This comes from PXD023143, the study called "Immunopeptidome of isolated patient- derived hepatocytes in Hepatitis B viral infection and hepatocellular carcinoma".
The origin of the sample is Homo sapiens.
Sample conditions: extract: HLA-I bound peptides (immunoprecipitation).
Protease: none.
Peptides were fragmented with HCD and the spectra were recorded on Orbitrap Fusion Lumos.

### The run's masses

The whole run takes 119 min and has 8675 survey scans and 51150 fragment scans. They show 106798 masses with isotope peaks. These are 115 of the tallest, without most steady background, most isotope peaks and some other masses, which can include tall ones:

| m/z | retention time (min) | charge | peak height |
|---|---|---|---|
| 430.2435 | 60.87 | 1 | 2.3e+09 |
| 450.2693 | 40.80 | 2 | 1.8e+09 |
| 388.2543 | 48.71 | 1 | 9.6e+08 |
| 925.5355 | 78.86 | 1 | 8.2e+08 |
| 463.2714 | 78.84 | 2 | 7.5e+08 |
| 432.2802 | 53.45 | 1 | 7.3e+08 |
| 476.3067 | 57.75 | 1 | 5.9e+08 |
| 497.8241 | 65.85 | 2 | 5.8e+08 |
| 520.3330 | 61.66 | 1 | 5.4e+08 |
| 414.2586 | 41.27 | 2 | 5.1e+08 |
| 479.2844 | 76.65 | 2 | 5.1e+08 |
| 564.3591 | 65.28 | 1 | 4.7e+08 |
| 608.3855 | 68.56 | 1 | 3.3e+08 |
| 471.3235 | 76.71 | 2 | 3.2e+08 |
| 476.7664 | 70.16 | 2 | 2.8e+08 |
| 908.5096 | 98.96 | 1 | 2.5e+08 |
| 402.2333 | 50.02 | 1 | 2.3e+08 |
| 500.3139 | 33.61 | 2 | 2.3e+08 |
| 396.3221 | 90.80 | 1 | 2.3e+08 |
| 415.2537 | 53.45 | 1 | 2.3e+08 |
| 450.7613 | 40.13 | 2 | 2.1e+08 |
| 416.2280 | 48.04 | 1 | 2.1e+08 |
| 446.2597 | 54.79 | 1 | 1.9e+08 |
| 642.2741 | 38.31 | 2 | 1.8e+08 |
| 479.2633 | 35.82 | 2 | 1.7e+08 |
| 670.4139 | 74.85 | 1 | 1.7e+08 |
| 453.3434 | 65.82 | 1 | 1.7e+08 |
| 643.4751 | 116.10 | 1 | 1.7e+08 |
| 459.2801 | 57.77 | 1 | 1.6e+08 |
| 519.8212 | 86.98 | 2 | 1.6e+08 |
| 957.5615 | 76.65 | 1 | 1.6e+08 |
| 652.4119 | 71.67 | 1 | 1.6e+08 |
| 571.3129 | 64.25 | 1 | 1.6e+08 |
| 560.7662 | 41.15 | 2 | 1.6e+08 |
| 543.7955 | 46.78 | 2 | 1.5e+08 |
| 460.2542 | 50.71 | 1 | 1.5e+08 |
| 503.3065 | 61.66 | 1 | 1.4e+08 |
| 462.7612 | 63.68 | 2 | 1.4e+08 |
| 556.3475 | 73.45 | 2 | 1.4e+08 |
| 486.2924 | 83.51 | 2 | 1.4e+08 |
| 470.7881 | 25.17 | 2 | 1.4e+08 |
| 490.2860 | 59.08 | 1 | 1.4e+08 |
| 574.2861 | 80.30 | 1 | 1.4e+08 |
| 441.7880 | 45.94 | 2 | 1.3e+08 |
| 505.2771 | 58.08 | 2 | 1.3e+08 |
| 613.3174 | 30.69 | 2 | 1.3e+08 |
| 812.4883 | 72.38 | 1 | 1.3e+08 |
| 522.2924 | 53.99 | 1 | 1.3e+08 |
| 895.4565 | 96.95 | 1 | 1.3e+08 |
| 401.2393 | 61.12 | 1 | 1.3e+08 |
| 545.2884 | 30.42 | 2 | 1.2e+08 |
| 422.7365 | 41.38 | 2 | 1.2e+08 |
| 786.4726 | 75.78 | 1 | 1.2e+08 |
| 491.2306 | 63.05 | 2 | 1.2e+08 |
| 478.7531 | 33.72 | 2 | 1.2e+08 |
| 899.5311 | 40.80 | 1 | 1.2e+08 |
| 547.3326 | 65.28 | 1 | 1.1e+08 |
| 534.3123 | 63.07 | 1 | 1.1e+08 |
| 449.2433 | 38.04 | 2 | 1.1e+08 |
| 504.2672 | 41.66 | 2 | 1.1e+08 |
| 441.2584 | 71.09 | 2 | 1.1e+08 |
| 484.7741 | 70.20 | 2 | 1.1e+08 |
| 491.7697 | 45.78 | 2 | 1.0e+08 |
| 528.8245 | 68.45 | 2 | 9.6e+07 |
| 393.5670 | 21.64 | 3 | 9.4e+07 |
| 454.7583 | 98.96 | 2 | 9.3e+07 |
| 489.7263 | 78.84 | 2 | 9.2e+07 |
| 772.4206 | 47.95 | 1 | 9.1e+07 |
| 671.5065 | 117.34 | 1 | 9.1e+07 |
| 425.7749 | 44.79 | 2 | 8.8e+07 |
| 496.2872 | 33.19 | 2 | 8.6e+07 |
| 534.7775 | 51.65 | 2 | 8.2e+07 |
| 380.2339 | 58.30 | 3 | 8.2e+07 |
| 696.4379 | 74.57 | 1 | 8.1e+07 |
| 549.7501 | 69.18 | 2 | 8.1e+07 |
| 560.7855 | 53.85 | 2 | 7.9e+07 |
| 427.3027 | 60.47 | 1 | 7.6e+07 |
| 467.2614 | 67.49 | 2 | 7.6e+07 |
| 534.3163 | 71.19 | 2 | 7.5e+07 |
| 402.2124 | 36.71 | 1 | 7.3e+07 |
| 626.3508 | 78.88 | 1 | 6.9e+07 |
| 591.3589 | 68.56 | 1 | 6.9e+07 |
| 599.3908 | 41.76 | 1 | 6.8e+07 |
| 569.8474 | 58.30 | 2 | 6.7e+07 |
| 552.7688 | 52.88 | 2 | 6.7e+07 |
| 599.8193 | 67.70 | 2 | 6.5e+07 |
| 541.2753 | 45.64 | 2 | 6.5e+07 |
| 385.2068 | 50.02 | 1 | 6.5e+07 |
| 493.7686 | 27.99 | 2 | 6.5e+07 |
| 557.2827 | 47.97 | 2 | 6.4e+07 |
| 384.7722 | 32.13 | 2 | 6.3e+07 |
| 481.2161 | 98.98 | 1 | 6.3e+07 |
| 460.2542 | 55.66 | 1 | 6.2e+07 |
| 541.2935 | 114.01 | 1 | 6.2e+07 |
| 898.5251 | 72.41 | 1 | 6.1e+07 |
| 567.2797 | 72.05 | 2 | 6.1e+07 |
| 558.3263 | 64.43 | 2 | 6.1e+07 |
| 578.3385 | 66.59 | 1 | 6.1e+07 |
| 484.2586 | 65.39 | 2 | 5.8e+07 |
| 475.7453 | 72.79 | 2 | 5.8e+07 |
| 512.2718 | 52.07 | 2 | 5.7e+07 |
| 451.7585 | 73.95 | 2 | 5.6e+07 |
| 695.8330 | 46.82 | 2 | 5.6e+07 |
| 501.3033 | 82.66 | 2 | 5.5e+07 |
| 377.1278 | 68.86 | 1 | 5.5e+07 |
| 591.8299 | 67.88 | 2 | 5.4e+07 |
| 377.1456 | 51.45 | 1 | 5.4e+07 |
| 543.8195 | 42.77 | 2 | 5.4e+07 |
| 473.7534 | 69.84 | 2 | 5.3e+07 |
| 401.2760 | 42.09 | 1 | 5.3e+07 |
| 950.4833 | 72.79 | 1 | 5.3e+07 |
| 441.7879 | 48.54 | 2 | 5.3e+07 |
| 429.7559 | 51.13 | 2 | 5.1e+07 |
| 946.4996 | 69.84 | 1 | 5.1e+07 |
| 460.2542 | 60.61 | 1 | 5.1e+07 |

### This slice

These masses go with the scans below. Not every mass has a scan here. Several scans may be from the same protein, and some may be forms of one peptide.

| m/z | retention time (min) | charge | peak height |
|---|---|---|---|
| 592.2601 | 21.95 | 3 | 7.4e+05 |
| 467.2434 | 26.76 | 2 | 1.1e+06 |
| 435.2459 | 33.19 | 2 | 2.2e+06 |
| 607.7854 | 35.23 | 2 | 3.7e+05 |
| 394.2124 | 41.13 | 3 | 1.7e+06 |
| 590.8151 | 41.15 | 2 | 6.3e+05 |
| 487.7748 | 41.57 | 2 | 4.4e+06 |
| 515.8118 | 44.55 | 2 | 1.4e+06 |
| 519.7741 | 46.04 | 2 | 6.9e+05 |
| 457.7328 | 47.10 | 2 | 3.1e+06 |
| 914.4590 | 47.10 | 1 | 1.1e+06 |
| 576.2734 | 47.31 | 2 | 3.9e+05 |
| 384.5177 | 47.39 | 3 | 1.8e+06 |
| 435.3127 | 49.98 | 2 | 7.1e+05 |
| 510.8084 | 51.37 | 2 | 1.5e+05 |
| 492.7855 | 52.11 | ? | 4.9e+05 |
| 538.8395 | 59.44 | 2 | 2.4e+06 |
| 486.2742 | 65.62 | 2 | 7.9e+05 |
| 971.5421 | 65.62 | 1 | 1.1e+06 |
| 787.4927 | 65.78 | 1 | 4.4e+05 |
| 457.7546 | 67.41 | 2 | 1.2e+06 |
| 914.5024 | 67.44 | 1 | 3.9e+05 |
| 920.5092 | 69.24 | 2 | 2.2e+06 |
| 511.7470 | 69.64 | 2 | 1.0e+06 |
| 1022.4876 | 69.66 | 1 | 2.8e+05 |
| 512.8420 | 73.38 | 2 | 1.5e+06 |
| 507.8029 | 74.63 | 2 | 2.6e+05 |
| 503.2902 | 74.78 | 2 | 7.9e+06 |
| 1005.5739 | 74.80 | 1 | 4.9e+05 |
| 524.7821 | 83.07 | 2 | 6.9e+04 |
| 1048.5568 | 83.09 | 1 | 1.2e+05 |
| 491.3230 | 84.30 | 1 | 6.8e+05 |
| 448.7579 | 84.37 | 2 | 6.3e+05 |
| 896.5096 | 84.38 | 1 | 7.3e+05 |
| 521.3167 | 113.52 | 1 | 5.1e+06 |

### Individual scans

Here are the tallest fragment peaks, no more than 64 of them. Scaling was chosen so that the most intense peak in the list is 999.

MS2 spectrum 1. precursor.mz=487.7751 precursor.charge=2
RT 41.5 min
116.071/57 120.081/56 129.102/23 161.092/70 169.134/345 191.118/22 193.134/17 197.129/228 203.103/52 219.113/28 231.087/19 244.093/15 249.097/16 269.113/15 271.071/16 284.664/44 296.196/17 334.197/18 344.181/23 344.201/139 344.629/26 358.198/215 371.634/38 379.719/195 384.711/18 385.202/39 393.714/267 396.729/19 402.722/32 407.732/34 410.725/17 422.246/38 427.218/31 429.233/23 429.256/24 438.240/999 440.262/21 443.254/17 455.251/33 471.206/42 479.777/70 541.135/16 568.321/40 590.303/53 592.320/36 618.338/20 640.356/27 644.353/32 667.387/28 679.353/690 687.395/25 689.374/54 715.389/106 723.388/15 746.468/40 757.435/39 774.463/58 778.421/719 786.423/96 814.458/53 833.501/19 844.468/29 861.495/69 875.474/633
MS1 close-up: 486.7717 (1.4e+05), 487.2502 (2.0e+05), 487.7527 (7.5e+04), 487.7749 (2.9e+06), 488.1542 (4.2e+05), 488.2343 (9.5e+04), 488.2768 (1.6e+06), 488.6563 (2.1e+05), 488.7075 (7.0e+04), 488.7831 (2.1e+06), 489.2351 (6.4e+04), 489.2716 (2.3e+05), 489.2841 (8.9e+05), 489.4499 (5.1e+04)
Putative IDs:
- VPVSRQFAA 99%
Protein: Lymphatic vessel endothelial hyaluronic acid receptor 1 (LYVE1, Q9Y5Y7)
Explained peaks: 161.092 (y2), 592.320 (y5), 679.353 (y6), 778.421 (y7), 875.474 (y8), 438.240 (y8²⁺), 197.129 (b2), 296.196 (b3), 667.387 (b6), 334.197 (b6²⁺), 814.458 (b7), 407.732 (b7²⁺), 443.254 (b8²⁺), 429.233 (y8-H2O²⁺), 169.134 (a2), 191.118 (FA-CO internal), 219.113 (FA internal), 440.262 (PVSR internal), 568.321 (PVSRQ internal), 715.389 (PVSRQF internal), 120.081 (immonium F)

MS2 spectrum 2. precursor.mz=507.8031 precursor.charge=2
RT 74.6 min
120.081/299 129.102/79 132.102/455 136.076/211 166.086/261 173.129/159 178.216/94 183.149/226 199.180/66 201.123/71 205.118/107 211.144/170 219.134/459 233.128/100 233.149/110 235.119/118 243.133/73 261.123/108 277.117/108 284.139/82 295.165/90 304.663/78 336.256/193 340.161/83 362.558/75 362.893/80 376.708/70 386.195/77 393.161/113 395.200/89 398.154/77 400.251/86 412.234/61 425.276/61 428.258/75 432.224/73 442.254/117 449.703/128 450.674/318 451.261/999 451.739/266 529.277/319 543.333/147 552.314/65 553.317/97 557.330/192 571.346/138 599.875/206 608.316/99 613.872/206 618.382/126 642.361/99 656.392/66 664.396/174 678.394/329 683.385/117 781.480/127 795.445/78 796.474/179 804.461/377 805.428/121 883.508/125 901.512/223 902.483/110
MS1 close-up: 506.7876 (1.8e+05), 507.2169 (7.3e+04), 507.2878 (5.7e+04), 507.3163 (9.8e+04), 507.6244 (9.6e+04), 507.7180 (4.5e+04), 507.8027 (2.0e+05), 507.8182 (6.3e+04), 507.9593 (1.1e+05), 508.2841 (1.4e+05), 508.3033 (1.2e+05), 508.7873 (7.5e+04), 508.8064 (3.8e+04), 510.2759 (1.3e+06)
Putative IDs:
- LPWKSLASI 98%
Protein: Metastasis-associated protein MTA2 (MTA2, O94776)
Explained peaks: 132.102 (y1), 219.134 (y2), 618.382 (y6), 804.461 (y7), 901.512 (y8), 451.261 (y8²⁺), 211.144 (b2), 796.474 (b7), 883.508 (b8), 442.254 (b8²⁺), 201.123 (y2-H2O), 183.149 (a2), 412.234 (PWK internal), 683.385 (PWKSLA internal)

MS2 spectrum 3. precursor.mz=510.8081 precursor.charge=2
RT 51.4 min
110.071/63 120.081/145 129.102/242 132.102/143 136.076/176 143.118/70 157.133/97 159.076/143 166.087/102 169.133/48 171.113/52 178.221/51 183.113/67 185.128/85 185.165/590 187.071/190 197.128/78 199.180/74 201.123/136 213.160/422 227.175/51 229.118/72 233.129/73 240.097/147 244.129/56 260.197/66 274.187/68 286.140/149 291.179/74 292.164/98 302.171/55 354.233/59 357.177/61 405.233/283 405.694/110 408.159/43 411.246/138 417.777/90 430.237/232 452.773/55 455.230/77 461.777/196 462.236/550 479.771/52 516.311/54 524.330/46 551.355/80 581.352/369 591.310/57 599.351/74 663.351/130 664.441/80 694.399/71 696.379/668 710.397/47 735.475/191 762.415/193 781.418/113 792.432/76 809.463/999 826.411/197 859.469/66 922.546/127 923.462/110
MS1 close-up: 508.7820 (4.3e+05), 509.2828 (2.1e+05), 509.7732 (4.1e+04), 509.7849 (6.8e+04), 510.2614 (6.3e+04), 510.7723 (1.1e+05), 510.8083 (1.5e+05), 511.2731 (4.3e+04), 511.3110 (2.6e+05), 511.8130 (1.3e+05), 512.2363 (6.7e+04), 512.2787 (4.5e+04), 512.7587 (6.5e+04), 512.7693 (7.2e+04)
Putative IDs:
- DAVALYKKI 90%
Protein: Ras-related protein Rab-20 (RAB20, Q9NX57)
Explained peaks: 132.102 (y1), 260.197 (y2), 551.355 (y4), 664.441 (y5), 735.475 (y6), 417.777 (y7²⁺), 187.071 (b2), 286.140 (b3), 357.177 (b4), 159.076 (a2), 136.076 (immonium Y)
Looks chimeric with: VLLDGIHRV, charge 2, m/z 511.31; its peaks: 213.160 (b2), 274.187 (y2), 411.246 (y3), 524.330 (y4), 581.352 (y5), 696.379 (y6), 809.463 (y7), 922.546 (y8)

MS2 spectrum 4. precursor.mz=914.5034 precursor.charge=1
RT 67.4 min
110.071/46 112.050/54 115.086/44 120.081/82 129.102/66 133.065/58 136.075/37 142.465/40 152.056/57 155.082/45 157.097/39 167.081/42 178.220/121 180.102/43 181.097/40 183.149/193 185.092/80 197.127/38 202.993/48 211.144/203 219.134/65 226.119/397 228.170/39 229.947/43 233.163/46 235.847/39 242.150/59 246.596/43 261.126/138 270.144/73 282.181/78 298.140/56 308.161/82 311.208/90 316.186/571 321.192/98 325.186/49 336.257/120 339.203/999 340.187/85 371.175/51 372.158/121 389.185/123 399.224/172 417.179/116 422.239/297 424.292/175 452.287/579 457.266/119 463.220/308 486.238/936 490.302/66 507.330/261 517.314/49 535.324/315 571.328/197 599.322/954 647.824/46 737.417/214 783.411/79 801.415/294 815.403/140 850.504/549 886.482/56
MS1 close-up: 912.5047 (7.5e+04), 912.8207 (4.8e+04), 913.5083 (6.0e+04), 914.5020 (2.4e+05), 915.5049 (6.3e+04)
Putative IDs:
- IPQIM[Oxidation]PSI 95%
Protein: Mothers against decapentaplegic homolog 5 (SMAD5, Q99717)
Explained peaks: 219.134 (y2), 316.186 (y3), 463.220 (y4), 801.415 (y7), 211.144 (b2), 339.203 (b3), 452.287 (b4), 599.322 (b5), 783.411 (b7), 399.224 (y4-CH4SO), 737.417 (y7-CH4SO), 535.324 (b5-CH4SO), 183.149 (a2), 311.208 (a3), 424.292 (a4), 571.328 (a5), 850.504 (parent-CH4SO), 157.097 (PS-CO internal), 167.081 (PS-H2O internal), 185.092 (PS internal), 226.119 (PQ internal), 242.150 (QI internal), 261.126 (IM[Oxidation] internal), 389.185 (QIM[Oxidation] internal), 486.238 (PQIM[Oxidation] internal)

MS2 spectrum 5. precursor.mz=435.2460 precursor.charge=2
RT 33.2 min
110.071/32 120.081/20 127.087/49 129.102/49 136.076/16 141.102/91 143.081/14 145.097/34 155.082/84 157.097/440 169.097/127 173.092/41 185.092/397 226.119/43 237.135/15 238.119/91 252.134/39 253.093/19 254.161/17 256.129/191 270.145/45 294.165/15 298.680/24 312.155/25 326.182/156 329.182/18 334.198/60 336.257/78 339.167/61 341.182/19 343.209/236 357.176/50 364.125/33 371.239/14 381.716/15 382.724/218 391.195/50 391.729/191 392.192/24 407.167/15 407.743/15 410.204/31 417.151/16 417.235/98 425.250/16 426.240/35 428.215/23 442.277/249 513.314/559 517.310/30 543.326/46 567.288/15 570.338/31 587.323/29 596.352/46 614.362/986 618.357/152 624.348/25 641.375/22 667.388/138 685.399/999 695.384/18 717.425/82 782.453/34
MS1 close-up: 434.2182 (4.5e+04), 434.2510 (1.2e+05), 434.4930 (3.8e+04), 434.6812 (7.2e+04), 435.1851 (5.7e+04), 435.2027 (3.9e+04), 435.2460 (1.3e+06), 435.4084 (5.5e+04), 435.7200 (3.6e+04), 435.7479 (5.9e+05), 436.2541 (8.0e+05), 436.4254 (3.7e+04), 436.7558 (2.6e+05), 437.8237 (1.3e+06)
Putative IDs:
- SPATAVPRA 99%
Protein: Alpha-2,8-sialyltransferase 8F (ST8SIA6, P61647)
Explained peaks: 343.209 (y3), 442.277 (y4), 513.314 (y5), 614.362 (y6), 685.399 (y7), 782.453 (y8), 391.729 (y8²⁺), 185.092 (b2), 256.129 (b3), 357.176 (b4), 428.215 (b5), 326.182 (y3-NH3), 425.250 (y4-NH3), 596.352 (y6-H2O), 298.680 (y6-H2O²⁺), 667.388 (y7-H2O), 334.198 (y7-H2O²⁺), 382.724 (y8-H2O²⁺), 238.119 (b3-H2O), 339.167 (b4-H2O), 410.204 (b5-H2O), 381.716 (b8-H2O²⁺), 157.097 (a2), 329.182 (a4), 426.240 (parent-H2O²⁺), 141.102 (PA-CO internal), 145.097 (AT-CO internal), 155.082 (AT-H2O internal), 169.097 (PA internal), 173.092 (AT internal), 252.134 (PAT-H2O internal), 254.161 (PR internal), 270.145 (PAT internal), 341.182 (PATA internal)

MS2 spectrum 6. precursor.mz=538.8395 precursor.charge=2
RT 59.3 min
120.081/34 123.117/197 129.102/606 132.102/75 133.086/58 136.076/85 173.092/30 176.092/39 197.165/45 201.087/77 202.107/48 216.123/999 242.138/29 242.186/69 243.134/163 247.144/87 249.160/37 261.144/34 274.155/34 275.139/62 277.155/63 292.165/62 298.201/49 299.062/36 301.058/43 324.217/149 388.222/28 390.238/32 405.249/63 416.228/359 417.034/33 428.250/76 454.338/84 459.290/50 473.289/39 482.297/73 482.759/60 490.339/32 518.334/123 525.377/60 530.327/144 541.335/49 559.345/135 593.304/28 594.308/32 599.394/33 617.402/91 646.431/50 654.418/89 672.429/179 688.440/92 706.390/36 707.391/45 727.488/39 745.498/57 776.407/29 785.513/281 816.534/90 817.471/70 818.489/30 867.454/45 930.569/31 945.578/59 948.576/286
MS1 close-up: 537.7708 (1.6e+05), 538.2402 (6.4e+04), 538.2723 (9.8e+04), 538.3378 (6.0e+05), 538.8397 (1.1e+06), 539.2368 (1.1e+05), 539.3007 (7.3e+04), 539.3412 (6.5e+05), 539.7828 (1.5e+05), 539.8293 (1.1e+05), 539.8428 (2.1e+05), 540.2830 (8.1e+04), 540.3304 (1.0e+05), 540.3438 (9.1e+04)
Putative IDs:
- KYLLKVAEL 99%
Protein: Sorting nexin-5 (SNX5, Q9Y5X3)
Explained peaks: 132.102 (y1), 261.144 (y2), 559.345 (y5), 672.429 (y6), 785.513 (y7), 948.576 (y8), 292.165 (b2), 405.249 (b3), 518.334 (b4), 646.431 (b5), 745.498 (b6), 816.534 (b7), 945.578 (b8), 473.289 (b8²⁺), 243.134 (y2-H2O), 541.335 (y5-H2O), 654.418 (y6-H2O), 930.569 (y8-H2O), 274.155 (b2-H2O), 275.139 (b2-NH3), 388.222 (b3-NH3), 727.488 (b6-H2O), 490.339 (a4), 530.327 (parent-NH3²⁺), 390.238 (YLL internal), 428.250 (KVAE internal), 454.338 (LLKV internal), 136.076 (immonium Y)

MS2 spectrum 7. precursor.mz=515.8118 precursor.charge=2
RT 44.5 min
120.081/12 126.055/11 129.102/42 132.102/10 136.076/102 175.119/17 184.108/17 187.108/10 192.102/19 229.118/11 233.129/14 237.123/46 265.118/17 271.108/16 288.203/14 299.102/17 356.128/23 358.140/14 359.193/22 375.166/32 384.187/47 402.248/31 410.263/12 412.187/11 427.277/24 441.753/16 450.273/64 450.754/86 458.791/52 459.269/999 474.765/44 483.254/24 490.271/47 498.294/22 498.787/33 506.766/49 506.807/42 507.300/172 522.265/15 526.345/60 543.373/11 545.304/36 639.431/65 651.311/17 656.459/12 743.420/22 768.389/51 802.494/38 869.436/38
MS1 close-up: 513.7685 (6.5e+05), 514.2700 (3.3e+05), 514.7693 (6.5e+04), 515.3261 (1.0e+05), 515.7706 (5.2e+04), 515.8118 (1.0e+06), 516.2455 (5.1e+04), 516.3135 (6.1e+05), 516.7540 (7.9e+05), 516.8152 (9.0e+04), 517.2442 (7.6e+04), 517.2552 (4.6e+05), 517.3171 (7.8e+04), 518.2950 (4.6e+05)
Putative IDs:
- NPYLVRRI 99%
Protein: Metastasis-associated protein MTA2 (MTA2, O94776)
Explained peaks: 132.102 (y1), 288.203 (y2), 543.373 (y4), 656.459 (y5), 410.263 (y6²⁺), 458.791 (y7²⁺), 375.166 (b3), 743.420 (b6), 427.277 (y3-NH3), 526.345 (y4-NH3), 639.431 (y5-NH3), 802.494 (y6-NH3), 358.140 (b3-NH3), 441.753 (b7-NH3²⁺), 184.108 (a2), 506.807 (parent-H2O²⁺), 507.300 (parent-NH3²⁺), 136.076 (immonium Y)
Looks chimeric with: YTDAVVHEV, charge 2, m/z 516.75; its peaks: 265.118 (b2), 384.187 (y3), 483.254 (y4), 768.389 (y7), 869.436 (y8)

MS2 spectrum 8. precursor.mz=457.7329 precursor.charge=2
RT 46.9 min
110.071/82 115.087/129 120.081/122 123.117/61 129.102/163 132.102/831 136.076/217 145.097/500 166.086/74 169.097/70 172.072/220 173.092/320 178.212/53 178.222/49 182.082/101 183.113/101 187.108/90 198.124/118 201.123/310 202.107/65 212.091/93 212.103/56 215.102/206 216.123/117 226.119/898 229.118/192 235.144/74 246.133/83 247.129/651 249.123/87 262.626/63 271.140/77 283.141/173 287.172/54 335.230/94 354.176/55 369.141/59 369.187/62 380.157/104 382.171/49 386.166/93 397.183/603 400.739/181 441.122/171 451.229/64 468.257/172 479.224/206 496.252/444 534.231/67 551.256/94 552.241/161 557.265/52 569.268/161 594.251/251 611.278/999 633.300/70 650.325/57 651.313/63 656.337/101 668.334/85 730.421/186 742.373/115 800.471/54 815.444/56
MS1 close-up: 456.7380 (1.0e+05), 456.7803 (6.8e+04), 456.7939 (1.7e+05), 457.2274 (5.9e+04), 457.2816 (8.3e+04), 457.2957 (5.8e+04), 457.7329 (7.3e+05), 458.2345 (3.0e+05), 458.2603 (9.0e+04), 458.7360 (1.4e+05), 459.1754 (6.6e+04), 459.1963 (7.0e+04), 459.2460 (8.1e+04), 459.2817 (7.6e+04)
Putative IDs:
- TAPQGNVDL 99%
Protein: Farnesyl pyrophosphate synthase (FDPS, P14324)
Explained peaks: 132.102 (y1), 247.129 (y2), 742.373 (y7), 173.092 (b2), 569.268 (b6), 668.334 (b7), 229.118 (y2-H2O), 551.256 (b6-H2O), 552.241 (b6-NH3), 650.325 (b7-H2O), 651.313 (b7-NH3), 145.097 (a2), 271.140 (GNV internal), 283.141 (PQG internal), 354.176 (APQG internal), 386.166 (GNVD internal), 397.183 (PQGN internal), 496.252 (PQGNV internal), 611.278 (PQGNVD internal)

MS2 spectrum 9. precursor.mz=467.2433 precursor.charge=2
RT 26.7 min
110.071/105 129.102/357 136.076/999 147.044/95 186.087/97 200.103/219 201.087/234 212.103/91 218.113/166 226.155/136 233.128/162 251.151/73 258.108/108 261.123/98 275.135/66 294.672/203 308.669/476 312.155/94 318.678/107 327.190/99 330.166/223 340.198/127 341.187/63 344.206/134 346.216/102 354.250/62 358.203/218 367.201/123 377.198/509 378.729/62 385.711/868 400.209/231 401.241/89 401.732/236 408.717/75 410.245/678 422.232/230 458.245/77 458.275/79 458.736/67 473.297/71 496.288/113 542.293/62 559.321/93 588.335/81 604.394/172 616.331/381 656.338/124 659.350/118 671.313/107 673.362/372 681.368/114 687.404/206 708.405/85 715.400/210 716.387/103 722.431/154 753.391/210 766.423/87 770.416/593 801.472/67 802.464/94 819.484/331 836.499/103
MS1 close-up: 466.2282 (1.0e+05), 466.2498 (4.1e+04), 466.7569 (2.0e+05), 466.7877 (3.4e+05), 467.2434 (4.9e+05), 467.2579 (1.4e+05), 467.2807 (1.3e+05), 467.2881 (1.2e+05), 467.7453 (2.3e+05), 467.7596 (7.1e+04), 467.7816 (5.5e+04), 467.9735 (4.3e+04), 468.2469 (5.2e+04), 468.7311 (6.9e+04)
Putative IDs:
- YPNKGVGQA 99%
Protein: Zinc finger protein 638 (ZNF638, Q14966)
Explained peaks: 218.113 (y2), 275.135 (y3), 559.321 (y6), 673.362 (y7), 770.416 (y8), 385.711 (y8²⁺), 261.123 (b2), 659.350 (b6), 200.103 (y2-H2O), 201.087 (y2-NH3), 258.108 (y3-NH3), 542.293 (y6-NH3), 656.338 (y7-NH3), 753.391 (y8-NH3), 377.198 (y8-NH3²⁺), 233.128 (a2), 186.087 (GQ internal), 212.103 (PN internal), 340.198 (PNK internal), 496.288 (PNKGV internal), 136.076 (immonium Y)

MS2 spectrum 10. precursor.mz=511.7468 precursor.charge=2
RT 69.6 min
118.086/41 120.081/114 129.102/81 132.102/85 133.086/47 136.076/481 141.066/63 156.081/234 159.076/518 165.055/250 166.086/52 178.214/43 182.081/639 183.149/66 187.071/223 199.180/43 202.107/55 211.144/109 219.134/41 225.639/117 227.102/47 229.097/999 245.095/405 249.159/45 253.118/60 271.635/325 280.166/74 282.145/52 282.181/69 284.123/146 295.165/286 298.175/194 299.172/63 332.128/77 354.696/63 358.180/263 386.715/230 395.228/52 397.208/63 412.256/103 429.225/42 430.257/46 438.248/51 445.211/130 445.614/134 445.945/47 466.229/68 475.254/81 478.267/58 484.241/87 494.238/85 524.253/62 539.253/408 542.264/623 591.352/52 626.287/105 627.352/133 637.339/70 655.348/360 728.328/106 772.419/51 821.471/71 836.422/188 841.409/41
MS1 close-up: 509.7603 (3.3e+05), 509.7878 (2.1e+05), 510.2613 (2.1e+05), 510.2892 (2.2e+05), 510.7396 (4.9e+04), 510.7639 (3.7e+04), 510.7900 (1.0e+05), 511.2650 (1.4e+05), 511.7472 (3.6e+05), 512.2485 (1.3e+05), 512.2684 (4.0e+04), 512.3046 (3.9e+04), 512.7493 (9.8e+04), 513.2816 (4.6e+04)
Putative IDs:
- DAPLSPM[Oxidation]LY 99%
Protein: Forkhead box protein O3 (FOXO3, O43524)
Explained peaks: 182.081 (y1), 295.165 (y2), 539.253 (y4), 626.287 (y5), 836.422 (y7), 187.071 (b2), 284.123 (b3), 397.208 (b4), 484.241 (b5), 728.328 (b7), 841.409 (b8), 475.254 (y4-CH4SO), 772.419 (y7-CH4SO), 466.229 (b5-H2O), 159.076 (a2), 280.166 (PLS-H2O internal), 282.181 (APL internal), 298.175 (PLS internal), 332.128 (SPM[Oxidation] internal), 358.180 (PM[Oxidation]L internal), 395.228 (PLSP internal), 445.211 (LSPM[Oxidation] internal), 542.264 (PLSPM[Oxidation] internal), 655.348 (PLSPM[Oxidation]L internal), 136.076 (immonium Y)

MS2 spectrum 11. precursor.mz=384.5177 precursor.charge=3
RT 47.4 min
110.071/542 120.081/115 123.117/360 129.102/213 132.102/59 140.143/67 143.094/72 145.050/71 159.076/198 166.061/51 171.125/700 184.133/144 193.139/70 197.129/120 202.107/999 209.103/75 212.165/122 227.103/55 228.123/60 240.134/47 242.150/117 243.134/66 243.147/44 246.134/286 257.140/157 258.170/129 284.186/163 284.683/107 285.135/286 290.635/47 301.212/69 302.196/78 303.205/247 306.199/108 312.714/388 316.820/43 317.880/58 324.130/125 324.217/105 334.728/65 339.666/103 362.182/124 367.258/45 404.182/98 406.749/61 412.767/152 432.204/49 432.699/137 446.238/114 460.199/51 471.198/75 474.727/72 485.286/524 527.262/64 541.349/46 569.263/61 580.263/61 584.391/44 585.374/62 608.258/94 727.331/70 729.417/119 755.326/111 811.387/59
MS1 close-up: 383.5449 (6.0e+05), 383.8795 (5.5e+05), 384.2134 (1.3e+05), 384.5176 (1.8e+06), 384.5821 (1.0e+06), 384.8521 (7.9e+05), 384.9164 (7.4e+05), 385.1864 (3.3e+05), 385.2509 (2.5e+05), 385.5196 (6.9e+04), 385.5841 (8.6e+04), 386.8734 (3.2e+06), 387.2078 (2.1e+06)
Putative IDs:
- DAHFHFHQI 99%
Protein: WD repeat-containing protein 81 (WDR81, Q562E7)
Explained peaks: 132.102 (y1), 324.130 (b3), 471.198 (b4), 608.258 (b5), 755.326 (b6), 242.150 (y2-H2O), 243.134 (y2-NH3), 527.262 (y4-NH3), 811.387 (y6-NH3), 474.727 (y7-NH3²⁺), 159.076 (a2), 580.263 (a5), 727.331 (a6), 110.071 (immonium H), 120.081 (immonium F)

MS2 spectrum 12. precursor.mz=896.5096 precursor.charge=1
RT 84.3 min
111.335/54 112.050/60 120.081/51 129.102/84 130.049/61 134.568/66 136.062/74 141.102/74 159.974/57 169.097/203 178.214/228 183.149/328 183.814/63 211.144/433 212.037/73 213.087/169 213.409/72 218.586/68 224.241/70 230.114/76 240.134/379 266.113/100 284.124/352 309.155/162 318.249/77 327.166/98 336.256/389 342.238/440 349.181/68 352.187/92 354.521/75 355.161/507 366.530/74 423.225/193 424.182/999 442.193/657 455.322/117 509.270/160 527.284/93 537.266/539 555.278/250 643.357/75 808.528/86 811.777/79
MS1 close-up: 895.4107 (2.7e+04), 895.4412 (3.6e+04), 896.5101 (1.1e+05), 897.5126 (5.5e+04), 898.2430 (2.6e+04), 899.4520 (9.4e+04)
Putative IDs:
- DPAASLPII 99%
Protein: Centrosomal protein of 44 kDa (CEP44, Q9C0F1)
Explained peaks: 342.238 (y3), 455.322 (y4), 213.087 (b2), 284.124 (b3), 355.161 (b4), 442.193 (b5), 555.278 (b6), 424.182 (b5-H2O), 537.266 (b6-H2O), 327.166 (a4), 527.284 (a6), 141.102 (PA-CO internal), 169.097 (PA internal), 183.149 (LP-CO internal), 211.144 (LP internal), 230.114 (AAS internal), 240.134 (PAA internal)

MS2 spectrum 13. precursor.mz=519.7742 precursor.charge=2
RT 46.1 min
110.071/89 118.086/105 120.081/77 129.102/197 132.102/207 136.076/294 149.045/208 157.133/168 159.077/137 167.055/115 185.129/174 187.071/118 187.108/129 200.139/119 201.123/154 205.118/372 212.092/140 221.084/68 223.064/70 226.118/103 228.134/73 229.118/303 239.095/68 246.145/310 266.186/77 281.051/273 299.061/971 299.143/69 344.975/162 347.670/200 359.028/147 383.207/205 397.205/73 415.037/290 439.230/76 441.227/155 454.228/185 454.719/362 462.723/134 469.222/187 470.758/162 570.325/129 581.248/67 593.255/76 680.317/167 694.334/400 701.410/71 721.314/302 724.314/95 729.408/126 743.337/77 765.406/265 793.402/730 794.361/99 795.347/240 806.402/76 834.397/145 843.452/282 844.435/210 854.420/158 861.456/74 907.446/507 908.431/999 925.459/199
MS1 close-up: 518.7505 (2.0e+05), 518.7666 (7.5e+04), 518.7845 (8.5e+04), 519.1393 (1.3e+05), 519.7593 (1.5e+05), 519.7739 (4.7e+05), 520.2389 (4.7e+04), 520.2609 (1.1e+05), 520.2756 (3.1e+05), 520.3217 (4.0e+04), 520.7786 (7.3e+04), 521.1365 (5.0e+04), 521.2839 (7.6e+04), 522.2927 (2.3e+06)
Putative IDs:
- IAM[Oxidation]HPQVNI 99%
Protein: Fascin (FSCN1, Q16658)
Explained peaks: 132.102 (y1), 246.145 (y2), 570.325 (y5), 854.420 (y7), 925.459 (y8), 185.129 (b2), 469.222 (b4), 694.334 (b6), 347.670 (b6²⁺), 793.402 (b7), 397.205 (b7²⁺), 907.446 (b8), 454.228 (b8²⁺), 228.134 (y2-H2O), 229.118 (y2-NH3), 861.456 (y8-CH4SO), 908.431 (y8-NH3), 454.719 (y8-NH3²⁺), 729.408 (b7-CH4SO), 843.452 (b8-CH4SO), 157.133 (a2), 441.227 (a4), 765.406 (a7), 226.118 (PQ internal), 439.230 (PQVN internal), 110.071 (immonium H)

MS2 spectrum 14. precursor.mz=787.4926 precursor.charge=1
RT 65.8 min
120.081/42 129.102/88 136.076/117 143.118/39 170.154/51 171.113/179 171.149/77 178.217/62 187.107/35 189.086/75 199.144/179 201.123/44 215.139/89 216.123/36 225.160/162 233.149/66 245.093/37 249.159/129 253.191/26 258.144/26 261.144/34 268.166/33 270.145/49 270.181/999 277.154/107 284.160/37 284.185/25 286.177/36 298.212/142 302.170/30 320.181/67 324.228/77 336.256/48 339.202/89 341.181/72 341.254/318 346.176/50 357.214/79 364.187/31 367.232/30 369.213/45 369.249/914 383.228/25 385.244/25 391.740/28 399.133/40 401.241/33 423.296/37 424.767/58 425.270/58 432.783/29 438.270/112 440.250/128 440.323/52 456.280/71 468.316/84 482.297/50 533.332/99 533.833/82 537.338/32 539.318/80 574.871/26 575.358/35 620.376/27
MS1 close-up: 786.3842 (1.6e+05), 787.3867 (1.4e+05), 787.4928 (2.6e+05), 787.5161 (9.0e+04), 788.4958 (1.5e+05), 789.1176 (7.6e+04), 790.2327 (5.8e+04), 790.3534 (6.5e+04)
Putative IDs:
- VAVVVSTI 98%
Protein: Metal transporter CNNM2 (CNNM2, Q9H8M5)
Explained peaks: 233.149 (y2), 320.181 (y3), 171.113 (b2), 270.181 (b3), 369.249 (b4), 468.316 (b5), 215.139 (y2-H2O), 302.170 (y3-H2O), 401.241 (y4-H2O), 537.338 (b6-H2O), 143.118 (a2), 341.254 (a4), 440.323 (a5), 268.166 (VVS-H2O internal), 286.177 (VVS internal), 298.212 (VVV internal), 385.244 (VVVS internal)

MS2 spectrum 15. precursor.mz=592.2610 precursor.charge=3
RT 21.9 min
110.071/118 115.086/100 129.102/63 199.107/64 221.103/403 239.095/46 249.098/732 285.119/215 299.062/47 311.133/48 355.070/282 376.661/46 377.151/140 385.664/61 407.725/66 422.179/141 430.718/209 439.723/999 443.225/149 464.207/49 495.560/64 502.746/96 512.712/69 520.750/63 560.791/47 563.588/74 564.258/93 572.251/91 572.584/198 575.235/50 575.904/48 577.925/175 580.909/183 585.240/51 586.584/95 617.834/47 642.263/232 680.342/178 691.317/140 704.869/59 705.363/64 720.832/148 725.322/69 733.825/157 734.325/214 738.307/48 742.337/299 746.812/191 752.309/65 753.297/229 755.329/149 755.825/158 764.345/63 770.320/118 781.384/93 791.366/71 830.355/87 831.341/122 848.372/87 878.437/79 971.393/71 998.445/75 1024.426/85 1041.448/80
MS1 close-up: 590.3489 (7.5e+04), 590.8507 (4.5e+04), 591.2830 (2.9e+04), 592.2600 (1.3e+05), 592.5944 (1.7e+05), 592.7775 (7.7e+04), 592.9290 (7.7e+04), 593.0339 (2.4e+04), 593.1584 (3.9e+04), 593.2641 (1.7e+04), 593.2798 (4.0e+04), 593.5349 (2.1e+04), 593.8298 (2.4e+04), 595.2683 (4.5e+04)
Putative IDs: no reliable match

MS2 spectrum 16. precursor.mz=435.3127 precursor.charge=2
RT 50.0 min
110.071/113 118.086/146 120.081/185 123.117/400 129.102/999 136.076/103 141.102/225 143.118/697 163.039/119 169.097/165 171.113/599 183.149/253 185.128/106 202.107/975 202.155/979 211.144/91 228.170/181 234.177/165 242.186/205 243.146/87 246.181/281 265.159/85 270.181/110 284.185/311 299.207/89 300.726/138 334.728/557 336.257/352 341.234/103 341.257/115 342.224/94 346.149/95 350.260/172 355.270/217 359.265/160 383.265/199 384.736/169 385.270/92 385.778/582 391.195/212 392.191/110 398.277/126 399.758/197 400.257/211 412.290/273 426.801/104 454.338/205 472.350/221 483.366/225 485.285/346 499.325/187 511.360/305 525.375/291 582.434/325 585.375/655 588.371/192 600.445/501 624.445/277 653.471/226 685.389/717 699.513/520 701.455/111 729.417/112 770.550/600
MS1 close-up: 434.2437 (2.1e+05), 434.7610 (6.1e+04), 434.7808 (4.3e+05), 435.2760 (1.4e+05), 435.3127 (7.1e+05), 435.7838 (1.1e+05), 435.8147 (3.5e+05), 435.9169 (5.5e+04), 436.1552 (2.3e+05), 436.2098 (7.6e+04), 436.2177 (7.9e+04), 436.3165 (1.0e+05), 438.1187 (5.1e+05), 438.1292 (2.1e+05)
Putative IDs:
- VAVKILKV 99%
Protein: RAF proto-oncogene serine/threonine-protein kinase (RAF1, P04049)
Explained peaks: 118.086 (y1), 246.181 (y2), 359.265 (y3), 472.350 (y4), 600.445 (y5), 300.726 (y5²⁺), 699.513 (y6), 350.260 (y6²⁺), 770.550 (y7), 385.778 (y7²⁺), 171.113 (b2), 270.181 (b3), 398.277 (b4), 511.360 (b5), 624.445 (b6), 228.170 (y2-H2O), 341.257 (y3-H2O), 454.338 (y4-H2O), 143.118 (a2), 242.186 (a3), 483.366 (a5), 426.801 (parent-NH3²⁺), 299.207 (AVK internal), 355.270 (KIL internal), 412.290 (AVKI internal)

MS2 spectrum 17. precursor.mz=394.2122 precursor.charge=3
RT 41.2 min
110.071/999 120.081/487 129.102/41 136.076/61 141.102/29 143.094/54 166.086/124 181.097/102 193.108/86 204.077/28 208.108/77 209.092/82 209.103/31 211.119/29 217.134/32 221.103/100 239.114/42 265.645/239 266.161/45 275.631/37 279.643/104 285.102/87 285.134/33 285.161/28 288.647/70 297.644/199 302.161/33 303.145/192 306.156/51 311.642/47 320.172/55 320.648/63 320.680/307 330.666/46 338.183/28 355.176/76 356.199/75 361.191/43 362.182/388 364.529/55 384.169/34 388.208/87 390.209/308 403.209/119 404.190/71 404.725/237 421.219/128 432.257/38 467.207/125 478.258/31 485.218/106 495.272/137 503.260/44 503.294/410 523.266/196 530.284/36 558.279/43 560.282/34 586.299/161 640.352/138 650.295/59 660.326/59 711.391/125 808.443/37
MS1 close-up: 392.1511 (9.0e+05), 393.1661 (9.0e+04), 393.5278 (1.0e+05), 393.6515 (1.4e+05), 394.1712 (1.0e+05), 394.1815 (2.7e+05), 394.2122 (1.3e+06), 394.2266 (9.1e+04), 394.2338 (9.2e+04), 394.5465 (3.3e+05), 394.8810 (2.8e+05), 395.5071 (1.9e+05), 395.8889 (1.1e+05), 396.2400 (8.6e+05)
Putative IDs:
- QPFPAHIGRSA 99%
Protein: ARF GTPase-activating protein GIT2 (GIT2, Q14161)
Explained peaks: 390.209 (y4), 503.294 (y5), 640.352 (y6), 320.680 (y6²⁺), 711.391 (y7), 356.199 (y7²⁺), 808.443 (y8), 404.725 (y8²⁺), 478.258 (y9²⁺), 208.108 (b2-H2O), 209.092 (b2-NH3), 355.176 (b3-H2O), 523.266 (b5-H2O), 660.326 (b6-H2O), 330.666 (b6-H2O²⁺), 388.208 (parent-H2O³⁺), 209.103 (AH internal), 306.156 (PAH internal), 110.071 (immonium H), 120.081 (immonium F)

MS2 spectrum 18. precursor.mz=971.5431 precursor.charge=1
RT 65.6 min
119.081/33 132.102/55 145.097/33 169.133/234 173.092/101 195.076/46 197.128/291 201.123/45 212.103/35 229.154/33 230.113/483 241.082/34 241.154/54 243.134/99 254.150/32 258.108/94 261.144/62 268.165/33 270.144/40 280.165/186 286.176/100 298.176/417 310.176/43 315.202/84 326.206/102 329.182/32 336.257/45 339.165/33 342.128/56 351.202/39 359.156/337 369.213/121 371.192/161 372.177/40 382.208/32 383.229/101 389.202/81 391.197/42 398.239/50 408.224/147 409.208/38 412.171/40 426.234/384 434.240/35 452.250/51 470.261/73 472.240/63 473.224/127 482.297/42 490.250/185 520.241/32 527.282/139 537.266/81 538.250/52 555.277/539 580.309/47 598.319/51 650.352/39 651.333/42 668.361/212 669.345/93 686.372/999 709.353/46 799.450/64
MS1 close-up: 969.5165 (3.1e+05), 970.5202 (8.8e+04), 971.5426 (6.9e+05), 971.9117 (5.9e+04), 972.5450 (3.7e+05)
Putative IDs:
- TAIPVTQEL 99%
Protein: Inositol 1,4,5-trisphosphate-gated calcium channel ITPR2 (ITPR2, Q14571)
Explained peaks: 132.102 (y1), 261.144 (y2), 389.202 (y3), 490.250 (y4), 686.372 (y6), 799.450 (y7), 173.092 (b2), 286.176 (b3), 383.229 (b4), 482.297 (b5), 243.134 (y2-H2O), 371.192 (y3-H2O), 472.240 (y4-H2O), 473.224 (y4-NH3), 668.361 (y6-H2O), 669.345 (y6-NH3), 145.097 (a2), 280.165 (PVT-H2O internal), 298.176 (PVT internal), 329.182 (VTQ internal), 359.156 (TQE internal), 426.234 (PVTQ internal), 555.277 (PVTQE internal)

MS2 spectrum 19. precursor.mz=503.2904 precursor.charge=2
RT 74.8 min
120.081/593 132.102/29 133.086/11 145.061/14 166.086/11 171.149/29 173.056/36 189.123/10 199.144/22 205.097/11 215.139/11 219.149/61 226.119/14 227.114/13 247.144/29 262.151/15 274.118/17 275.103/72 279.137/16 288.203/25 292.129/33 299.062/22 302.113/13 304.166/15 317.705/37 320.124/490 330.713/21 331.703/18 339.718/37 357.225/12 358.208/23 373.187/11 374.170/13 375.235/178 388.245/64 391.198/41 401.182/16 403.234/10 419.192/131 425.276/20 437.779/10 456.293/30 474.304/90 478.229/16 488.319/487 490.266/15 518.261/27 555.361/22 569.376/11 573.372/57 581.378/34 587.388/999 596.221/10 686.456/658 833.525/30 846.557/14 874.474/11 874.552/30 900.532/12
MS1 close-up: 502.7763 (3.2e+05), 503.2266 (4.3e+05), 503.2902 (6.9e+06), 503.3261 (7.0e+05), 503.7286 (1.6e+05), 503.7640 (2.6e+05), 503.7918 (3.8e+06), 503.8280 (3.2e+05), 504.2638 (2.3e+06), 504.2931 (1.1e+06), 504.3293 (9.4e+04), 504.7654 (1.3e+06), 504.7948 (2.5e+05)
Putative IDs:
- DGFVVISRI 99%
Protein: Lymphatic vessel endothelial hyaluronic acid receptor 1 (LYVE1, Q9Y5Y7)
Explained peaks: 132.102 (y1), 288.203 (y2), 375.235 (y3), 488.319 (y4), 587.388 (y5), 686.456 (y6), 833.525 (y7), 173.056 (b2), 320.124 (b3), 419.192 (b4), 518.261 (b5), 874.474 (b8), 357.225 (y3-H2O), 358.208 (y3-NH3), 569.376 (y5-H2O), 302.113 (b3-H2O), 401.182 (b4-H2O), 145.061 (a2), 292.129 (a3), 391.198 (a4), 490.266 (a5), 171.149 (VV-CO internal), 199.144 (VV internal), 205.097 (GF internal), 219.149 (FV-CO internal), 247.144 (FV internal), 304.166 (GFV internal), 403.234 (GFVV internal), 456.293 (VISR internal), 120.081 (immonium F)

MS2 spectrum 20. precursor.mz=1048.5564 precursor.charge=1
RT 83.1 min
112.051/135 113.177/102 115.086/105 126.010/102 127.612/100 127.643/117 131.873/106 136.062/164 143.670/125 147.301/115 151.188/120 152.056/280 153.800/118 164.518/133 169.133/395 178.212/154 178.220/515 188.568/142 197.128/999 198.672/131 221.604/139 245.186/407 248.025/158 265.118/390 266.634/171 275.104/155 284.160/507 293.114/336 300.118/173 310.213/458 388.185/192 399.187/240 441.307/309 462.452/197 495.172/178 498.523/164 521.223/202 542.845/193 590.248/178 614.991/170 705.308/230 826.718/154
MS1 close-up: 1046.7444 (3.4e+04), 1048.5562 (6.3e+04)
Putative IDs:
- EYIDSPVIL 99%
Protein: Fibrocystin (PKHD1, P08F94)
Explained peaks: 245.186 (y2), 441.307 (y4), 293.114 (b2), 521.223 (b4), 705.308 (b6), 590.248 (b5-H2O), 265.118 (a2), 284.160 (SPV internal), 300.118 (DSP internal), 310.213 (PVI internal), 399.187 (DSPV internal)

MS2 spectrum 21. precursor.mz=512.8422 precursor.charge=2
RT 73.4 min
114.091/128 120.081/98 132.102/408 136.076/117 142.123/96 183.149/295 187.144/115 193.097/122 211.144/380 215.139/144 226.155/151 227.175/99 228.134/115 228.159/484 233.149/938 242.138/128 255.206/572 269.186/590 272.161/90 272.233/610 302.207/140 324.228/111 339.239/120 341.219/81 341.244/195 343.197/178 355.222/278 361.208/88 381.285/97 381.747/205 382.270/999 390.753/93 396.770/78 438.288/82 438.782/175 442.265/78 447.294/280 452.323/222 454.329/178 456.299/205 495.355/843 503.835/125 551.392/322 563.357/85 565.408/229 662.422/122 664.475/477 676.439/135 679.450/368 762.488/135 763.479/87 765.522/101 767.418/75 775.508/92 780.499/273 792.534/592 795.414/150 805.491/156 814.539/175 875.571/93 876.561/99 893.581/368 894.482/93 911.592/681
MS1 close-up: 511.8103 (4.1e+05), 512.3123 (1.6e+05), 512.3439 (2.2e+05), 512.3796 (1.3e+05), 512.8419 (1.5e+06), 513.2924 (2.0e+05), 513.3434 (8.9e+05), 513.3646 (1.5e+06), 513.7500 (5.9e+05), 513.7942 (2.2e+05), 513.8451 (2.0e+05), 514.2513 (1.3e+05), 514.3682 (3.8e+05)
Putative IDs:
- IPKLLVQTI 99%
Protein: WD repeat-containing protein 81 (WDR81, Q562E7)
Explained peaks: 132.102 (y1), 233.149 (y2), 361.208 (y3), 814.539 (y7), 911.592 (y8), 456.299 (y8²⁺), 211.144 (b2), 339.239 (b3), 452.323 (b4), 565.408 (b5), 664.475 (b6), 792.534 (b7), 396.770 (b7²⁺), 893.581 (b8), 447.294 (b8²⁺), 114.091 (y1-H2O), 215.139 (y2-H2O), 343.197 (y3-H2O), 442.265 (y4-H2O), 324.228 (b6-NH3²⁺), 775.508 (b7-NH3), 875.571 (b8-H2O), 876.561 (b8-NH3), 438.288 (b8-H2O²⁺), 438.782 (b8-NH3²⁺), 183.149 (a2), 503.835 (parent-H2O²⁺), 226.155 (PK internal), 227.175 (LL internal), 228.134 (VQ internal), 341.219 (LVQ internal), 551.392 (PKLLV internal), 679.450 (PKLLVQ internal)

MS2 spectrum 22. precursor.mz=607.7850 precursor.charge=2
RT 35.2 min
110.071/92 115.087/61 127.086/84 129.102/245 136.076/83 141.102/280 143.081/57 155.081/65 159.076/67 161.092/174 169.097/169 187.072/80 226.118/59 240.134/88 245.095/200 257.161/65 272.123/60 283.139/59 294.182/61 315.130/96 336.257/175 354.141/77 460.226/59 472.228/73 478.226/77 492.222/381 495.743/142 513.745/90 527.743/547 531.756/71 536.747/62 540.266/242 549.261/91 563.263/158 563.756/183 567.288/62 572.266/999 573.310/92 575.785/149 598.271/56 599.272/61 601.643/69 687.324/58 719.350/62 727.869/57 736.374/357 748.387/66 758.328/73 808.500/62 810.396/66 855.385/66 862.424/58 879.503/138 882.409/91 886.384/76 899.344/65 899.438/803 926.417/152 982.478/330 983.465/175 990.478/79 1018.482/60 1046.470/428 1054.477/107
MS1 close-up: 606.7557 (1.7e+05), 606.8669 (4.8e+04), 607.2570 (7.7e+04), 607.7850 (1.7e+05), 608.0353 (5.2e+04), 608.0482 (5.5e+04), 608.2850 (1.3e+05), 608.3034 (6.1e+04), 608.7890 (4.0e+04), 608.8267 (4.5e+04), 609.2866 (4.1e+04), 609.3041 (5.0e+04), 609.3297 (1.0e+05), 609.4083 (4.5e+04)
Putative IDs:
- APM[Oxidation]YYRGAQAA 99%
Protein: Ras-related protein Rab-5A (RAB5A, P20339) (or a close relative)
Explained peaks: 161.092 (y2), 573.310 (y6), 736.374 (y7), 899.438 (y8), 1046.470 (y9), 572.266 (y10²⁺), 169.097 (b2), 855.385 (b7), 926.417 (b8), 1054.477 (b9), 527.743 (b9²⁺), 563.263 (b10²⁺), 143.081 (y2-H2O), 272.123 (y3-NH3), 719.350 (y7-NH3), 882.409 (y8-NH3), 982.478 (y9-CH4SO), 540.266 (y10-CH4SO²⁺), 563.756 (y10-NH3²⁺), 862.424 (b8-CH4SO), 990.478 (b9-CH4SO), 141.102 (a2), 575.785 (parent-CH4SO²⁺), 599.272 (parent-NH3²⁺), 245.095 (PM[Oxidation] internal), 136.076 (immonium Y)

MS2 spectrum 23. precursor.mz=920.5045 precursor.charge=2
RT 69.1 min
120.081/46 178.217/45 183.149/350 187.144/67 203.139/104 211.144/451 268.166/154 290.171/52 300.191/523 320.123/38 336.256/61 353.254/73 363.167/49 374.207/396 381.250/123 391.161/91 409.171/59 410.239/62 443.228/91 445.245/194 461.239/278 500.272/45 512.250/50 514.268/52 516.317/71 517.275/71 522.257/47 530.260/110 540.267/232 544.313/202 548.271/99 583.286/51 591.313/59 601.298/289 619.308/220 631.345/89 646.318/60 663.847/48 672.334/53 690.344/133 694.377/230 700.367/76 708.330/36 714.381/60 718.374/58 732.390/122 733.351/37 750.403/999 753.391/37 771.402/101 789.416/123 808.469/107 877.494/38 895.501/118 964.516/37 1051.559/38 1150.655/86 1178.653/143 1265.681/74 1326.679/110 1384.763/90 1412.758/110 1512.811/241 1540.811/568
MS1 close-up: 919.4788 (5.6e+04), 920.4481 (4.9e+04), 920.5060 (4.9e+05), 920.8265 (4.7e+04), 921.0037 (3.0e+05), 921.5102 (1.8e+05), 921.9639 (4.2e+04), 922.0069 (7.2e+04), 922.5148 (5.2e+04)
Putative IDs:
- LTPSRGPVSPSVSFQPLA 90%
Protein: Mitochondrial antiviral-signaling protein (MAVS, Q7Z434)
Explained peaks: 203.139 (y2), 300.191 (y3), 808.469 (b8), 895.501 (b9), 1178.653 (b12), 1265.681 (b13), 1412.758 (b14), 1540.811 (b15), 410.239 (y4-H2O), 877.494 (b9-H2O), 187.144 (a2), 1150.655 (a12), 1384.763 (a14), 1512.811 (a15), 363.167 (SFQ internal), 646.318 (PSVSFQ internal), 120.081 (immonium F)
Looks chimeric with: AVPIYSSAL, charge 1, m/z 920.51; its peaks: 268.166 (b3), 290.171 (y3), 381.250 (b4), 540.267 (y5), 544.313 (b5), 631.345 (b6), 718.374 (b7), 750.403 (y7), 789.416 (b8)

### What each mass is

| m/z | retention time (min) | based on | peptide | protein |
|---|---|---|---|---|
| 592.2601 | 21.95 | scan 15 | unknown | - |
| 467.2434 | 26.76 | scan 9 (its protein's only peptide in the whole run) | YPNKGVGQA | ZNF638 (rests on one peptide) |
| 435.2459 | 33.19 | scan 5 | SPATAVPRA | ST8SIA6 |
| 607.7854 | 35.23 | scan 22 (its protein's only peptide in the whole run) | APM[Oxidation]YYRGAQAA | RAB5A (or a close relative) (rests on one peptide) |
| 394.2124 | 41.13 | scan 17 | QPFPAHIGRSA | GIT2 |
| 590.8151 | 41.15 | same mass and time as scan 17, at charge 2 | QPFPAHIGRSA | GIT2 |
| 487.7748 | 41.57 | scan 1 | VPVSRQFAA | LYVE1 |
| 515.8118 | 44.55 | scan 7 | NPYLVRRI | MTA2 |
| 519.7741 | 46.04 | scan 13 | IAM[Oxidation]HPQVNI | FSCN1 |
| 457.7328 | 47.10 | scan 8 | TAPQGNVDL | FDPS |
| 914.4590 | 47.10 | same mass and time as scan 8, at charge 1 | TAPQGNVDL | FDPS |
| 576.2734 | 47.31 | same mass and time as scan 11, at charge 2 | DAHFHFHQI | WDR81 |
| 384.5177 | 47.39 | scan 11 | DAHFHFHQI | WDR81 |
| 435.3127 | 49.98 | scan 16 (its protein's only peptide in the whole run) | VAVKILKV | RAF1 (rests on one peptide) |
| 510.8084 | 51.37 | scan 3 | DAVALYKKI | RAB20 |
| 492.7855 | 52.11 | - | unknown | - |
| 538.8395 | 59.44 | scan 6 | KYLLKVAEL | SNX5 |
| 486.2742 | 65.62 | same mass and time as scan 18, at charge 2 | TAIPVTQEL | ITPR2 |
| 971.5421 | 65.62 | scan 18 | TAIPVTQEL | ITPR2 |
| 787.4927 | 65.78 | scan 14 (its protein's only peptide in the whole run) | VAVVVSTI | CNNM2 (rests on one peptide) |
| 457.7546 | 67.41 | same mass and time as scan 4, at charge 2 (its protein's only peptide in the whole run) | IPQIM[Oxidation]PSI | SMAD5 (rests on one peptide) |
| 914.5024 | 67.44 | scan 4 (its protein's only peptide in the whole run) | IPQIM[Oxidation]PSI | SMAD5 (rests on one peptide) |
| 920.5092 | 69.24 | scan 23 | LTPSRGPVSPSVSFQPLA | MAVS |
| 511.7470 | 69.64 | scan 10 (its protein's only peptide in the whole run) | DAPLSPM[Oxidation]LY | FOXO3 (rests on one peptide) |
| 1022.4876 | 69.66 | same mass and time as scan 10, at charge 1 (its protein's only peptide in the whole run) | DAPLSPM[Oxidation]LY | FOXO3 (rests on one peptide) |
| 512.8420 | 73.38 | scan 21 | IPKLLVQTI | WDR81 |
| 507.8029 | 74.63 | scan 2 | LPWKSLASI | MTA2 |
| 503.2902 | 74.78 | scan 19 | DGFVVISRI | LYVE1 |
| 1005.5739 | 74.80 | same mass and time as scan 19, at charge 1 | DGFVVISRI | LYVE1 |
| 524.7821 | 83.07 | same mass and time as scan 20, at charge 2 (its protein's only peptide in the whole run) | EYIDSPVIL | PKHD1 (rests on one peptide) |
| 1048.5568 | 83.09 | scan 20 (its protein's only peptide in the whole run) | EYIDSPVIL | PKHD1 (rests on one peptide) |
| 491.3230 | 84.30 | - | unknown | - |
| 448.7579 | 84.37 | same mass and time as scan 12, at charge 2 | DPAASLPII | CEP44 |
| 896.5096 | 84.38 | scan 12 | DPAASLPII | CEP44 |
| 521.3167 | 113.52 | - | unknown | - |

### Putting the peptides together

- Scans 1 and 19: 2 peptides of Lymphatic vessel endothelial hyaluronic acid receptor 1 (LYVE1, Q9Y5Y7). These scans cover residues 92-100 and 118-126 of its 322 residues.
- Scans 2 and 7: 2 peptides of Metastasis-associated protein MTA2 (MTA2, O94776). These scans cover residues 20-27 and 295-303 of its 668 residues.
- Scans 11 and 21: 2 peptides of WD repeat-containing protein 81 (WDR81, Q562E7). These scans cover residues 605-613 and 1631-1639 of its 1941 residues.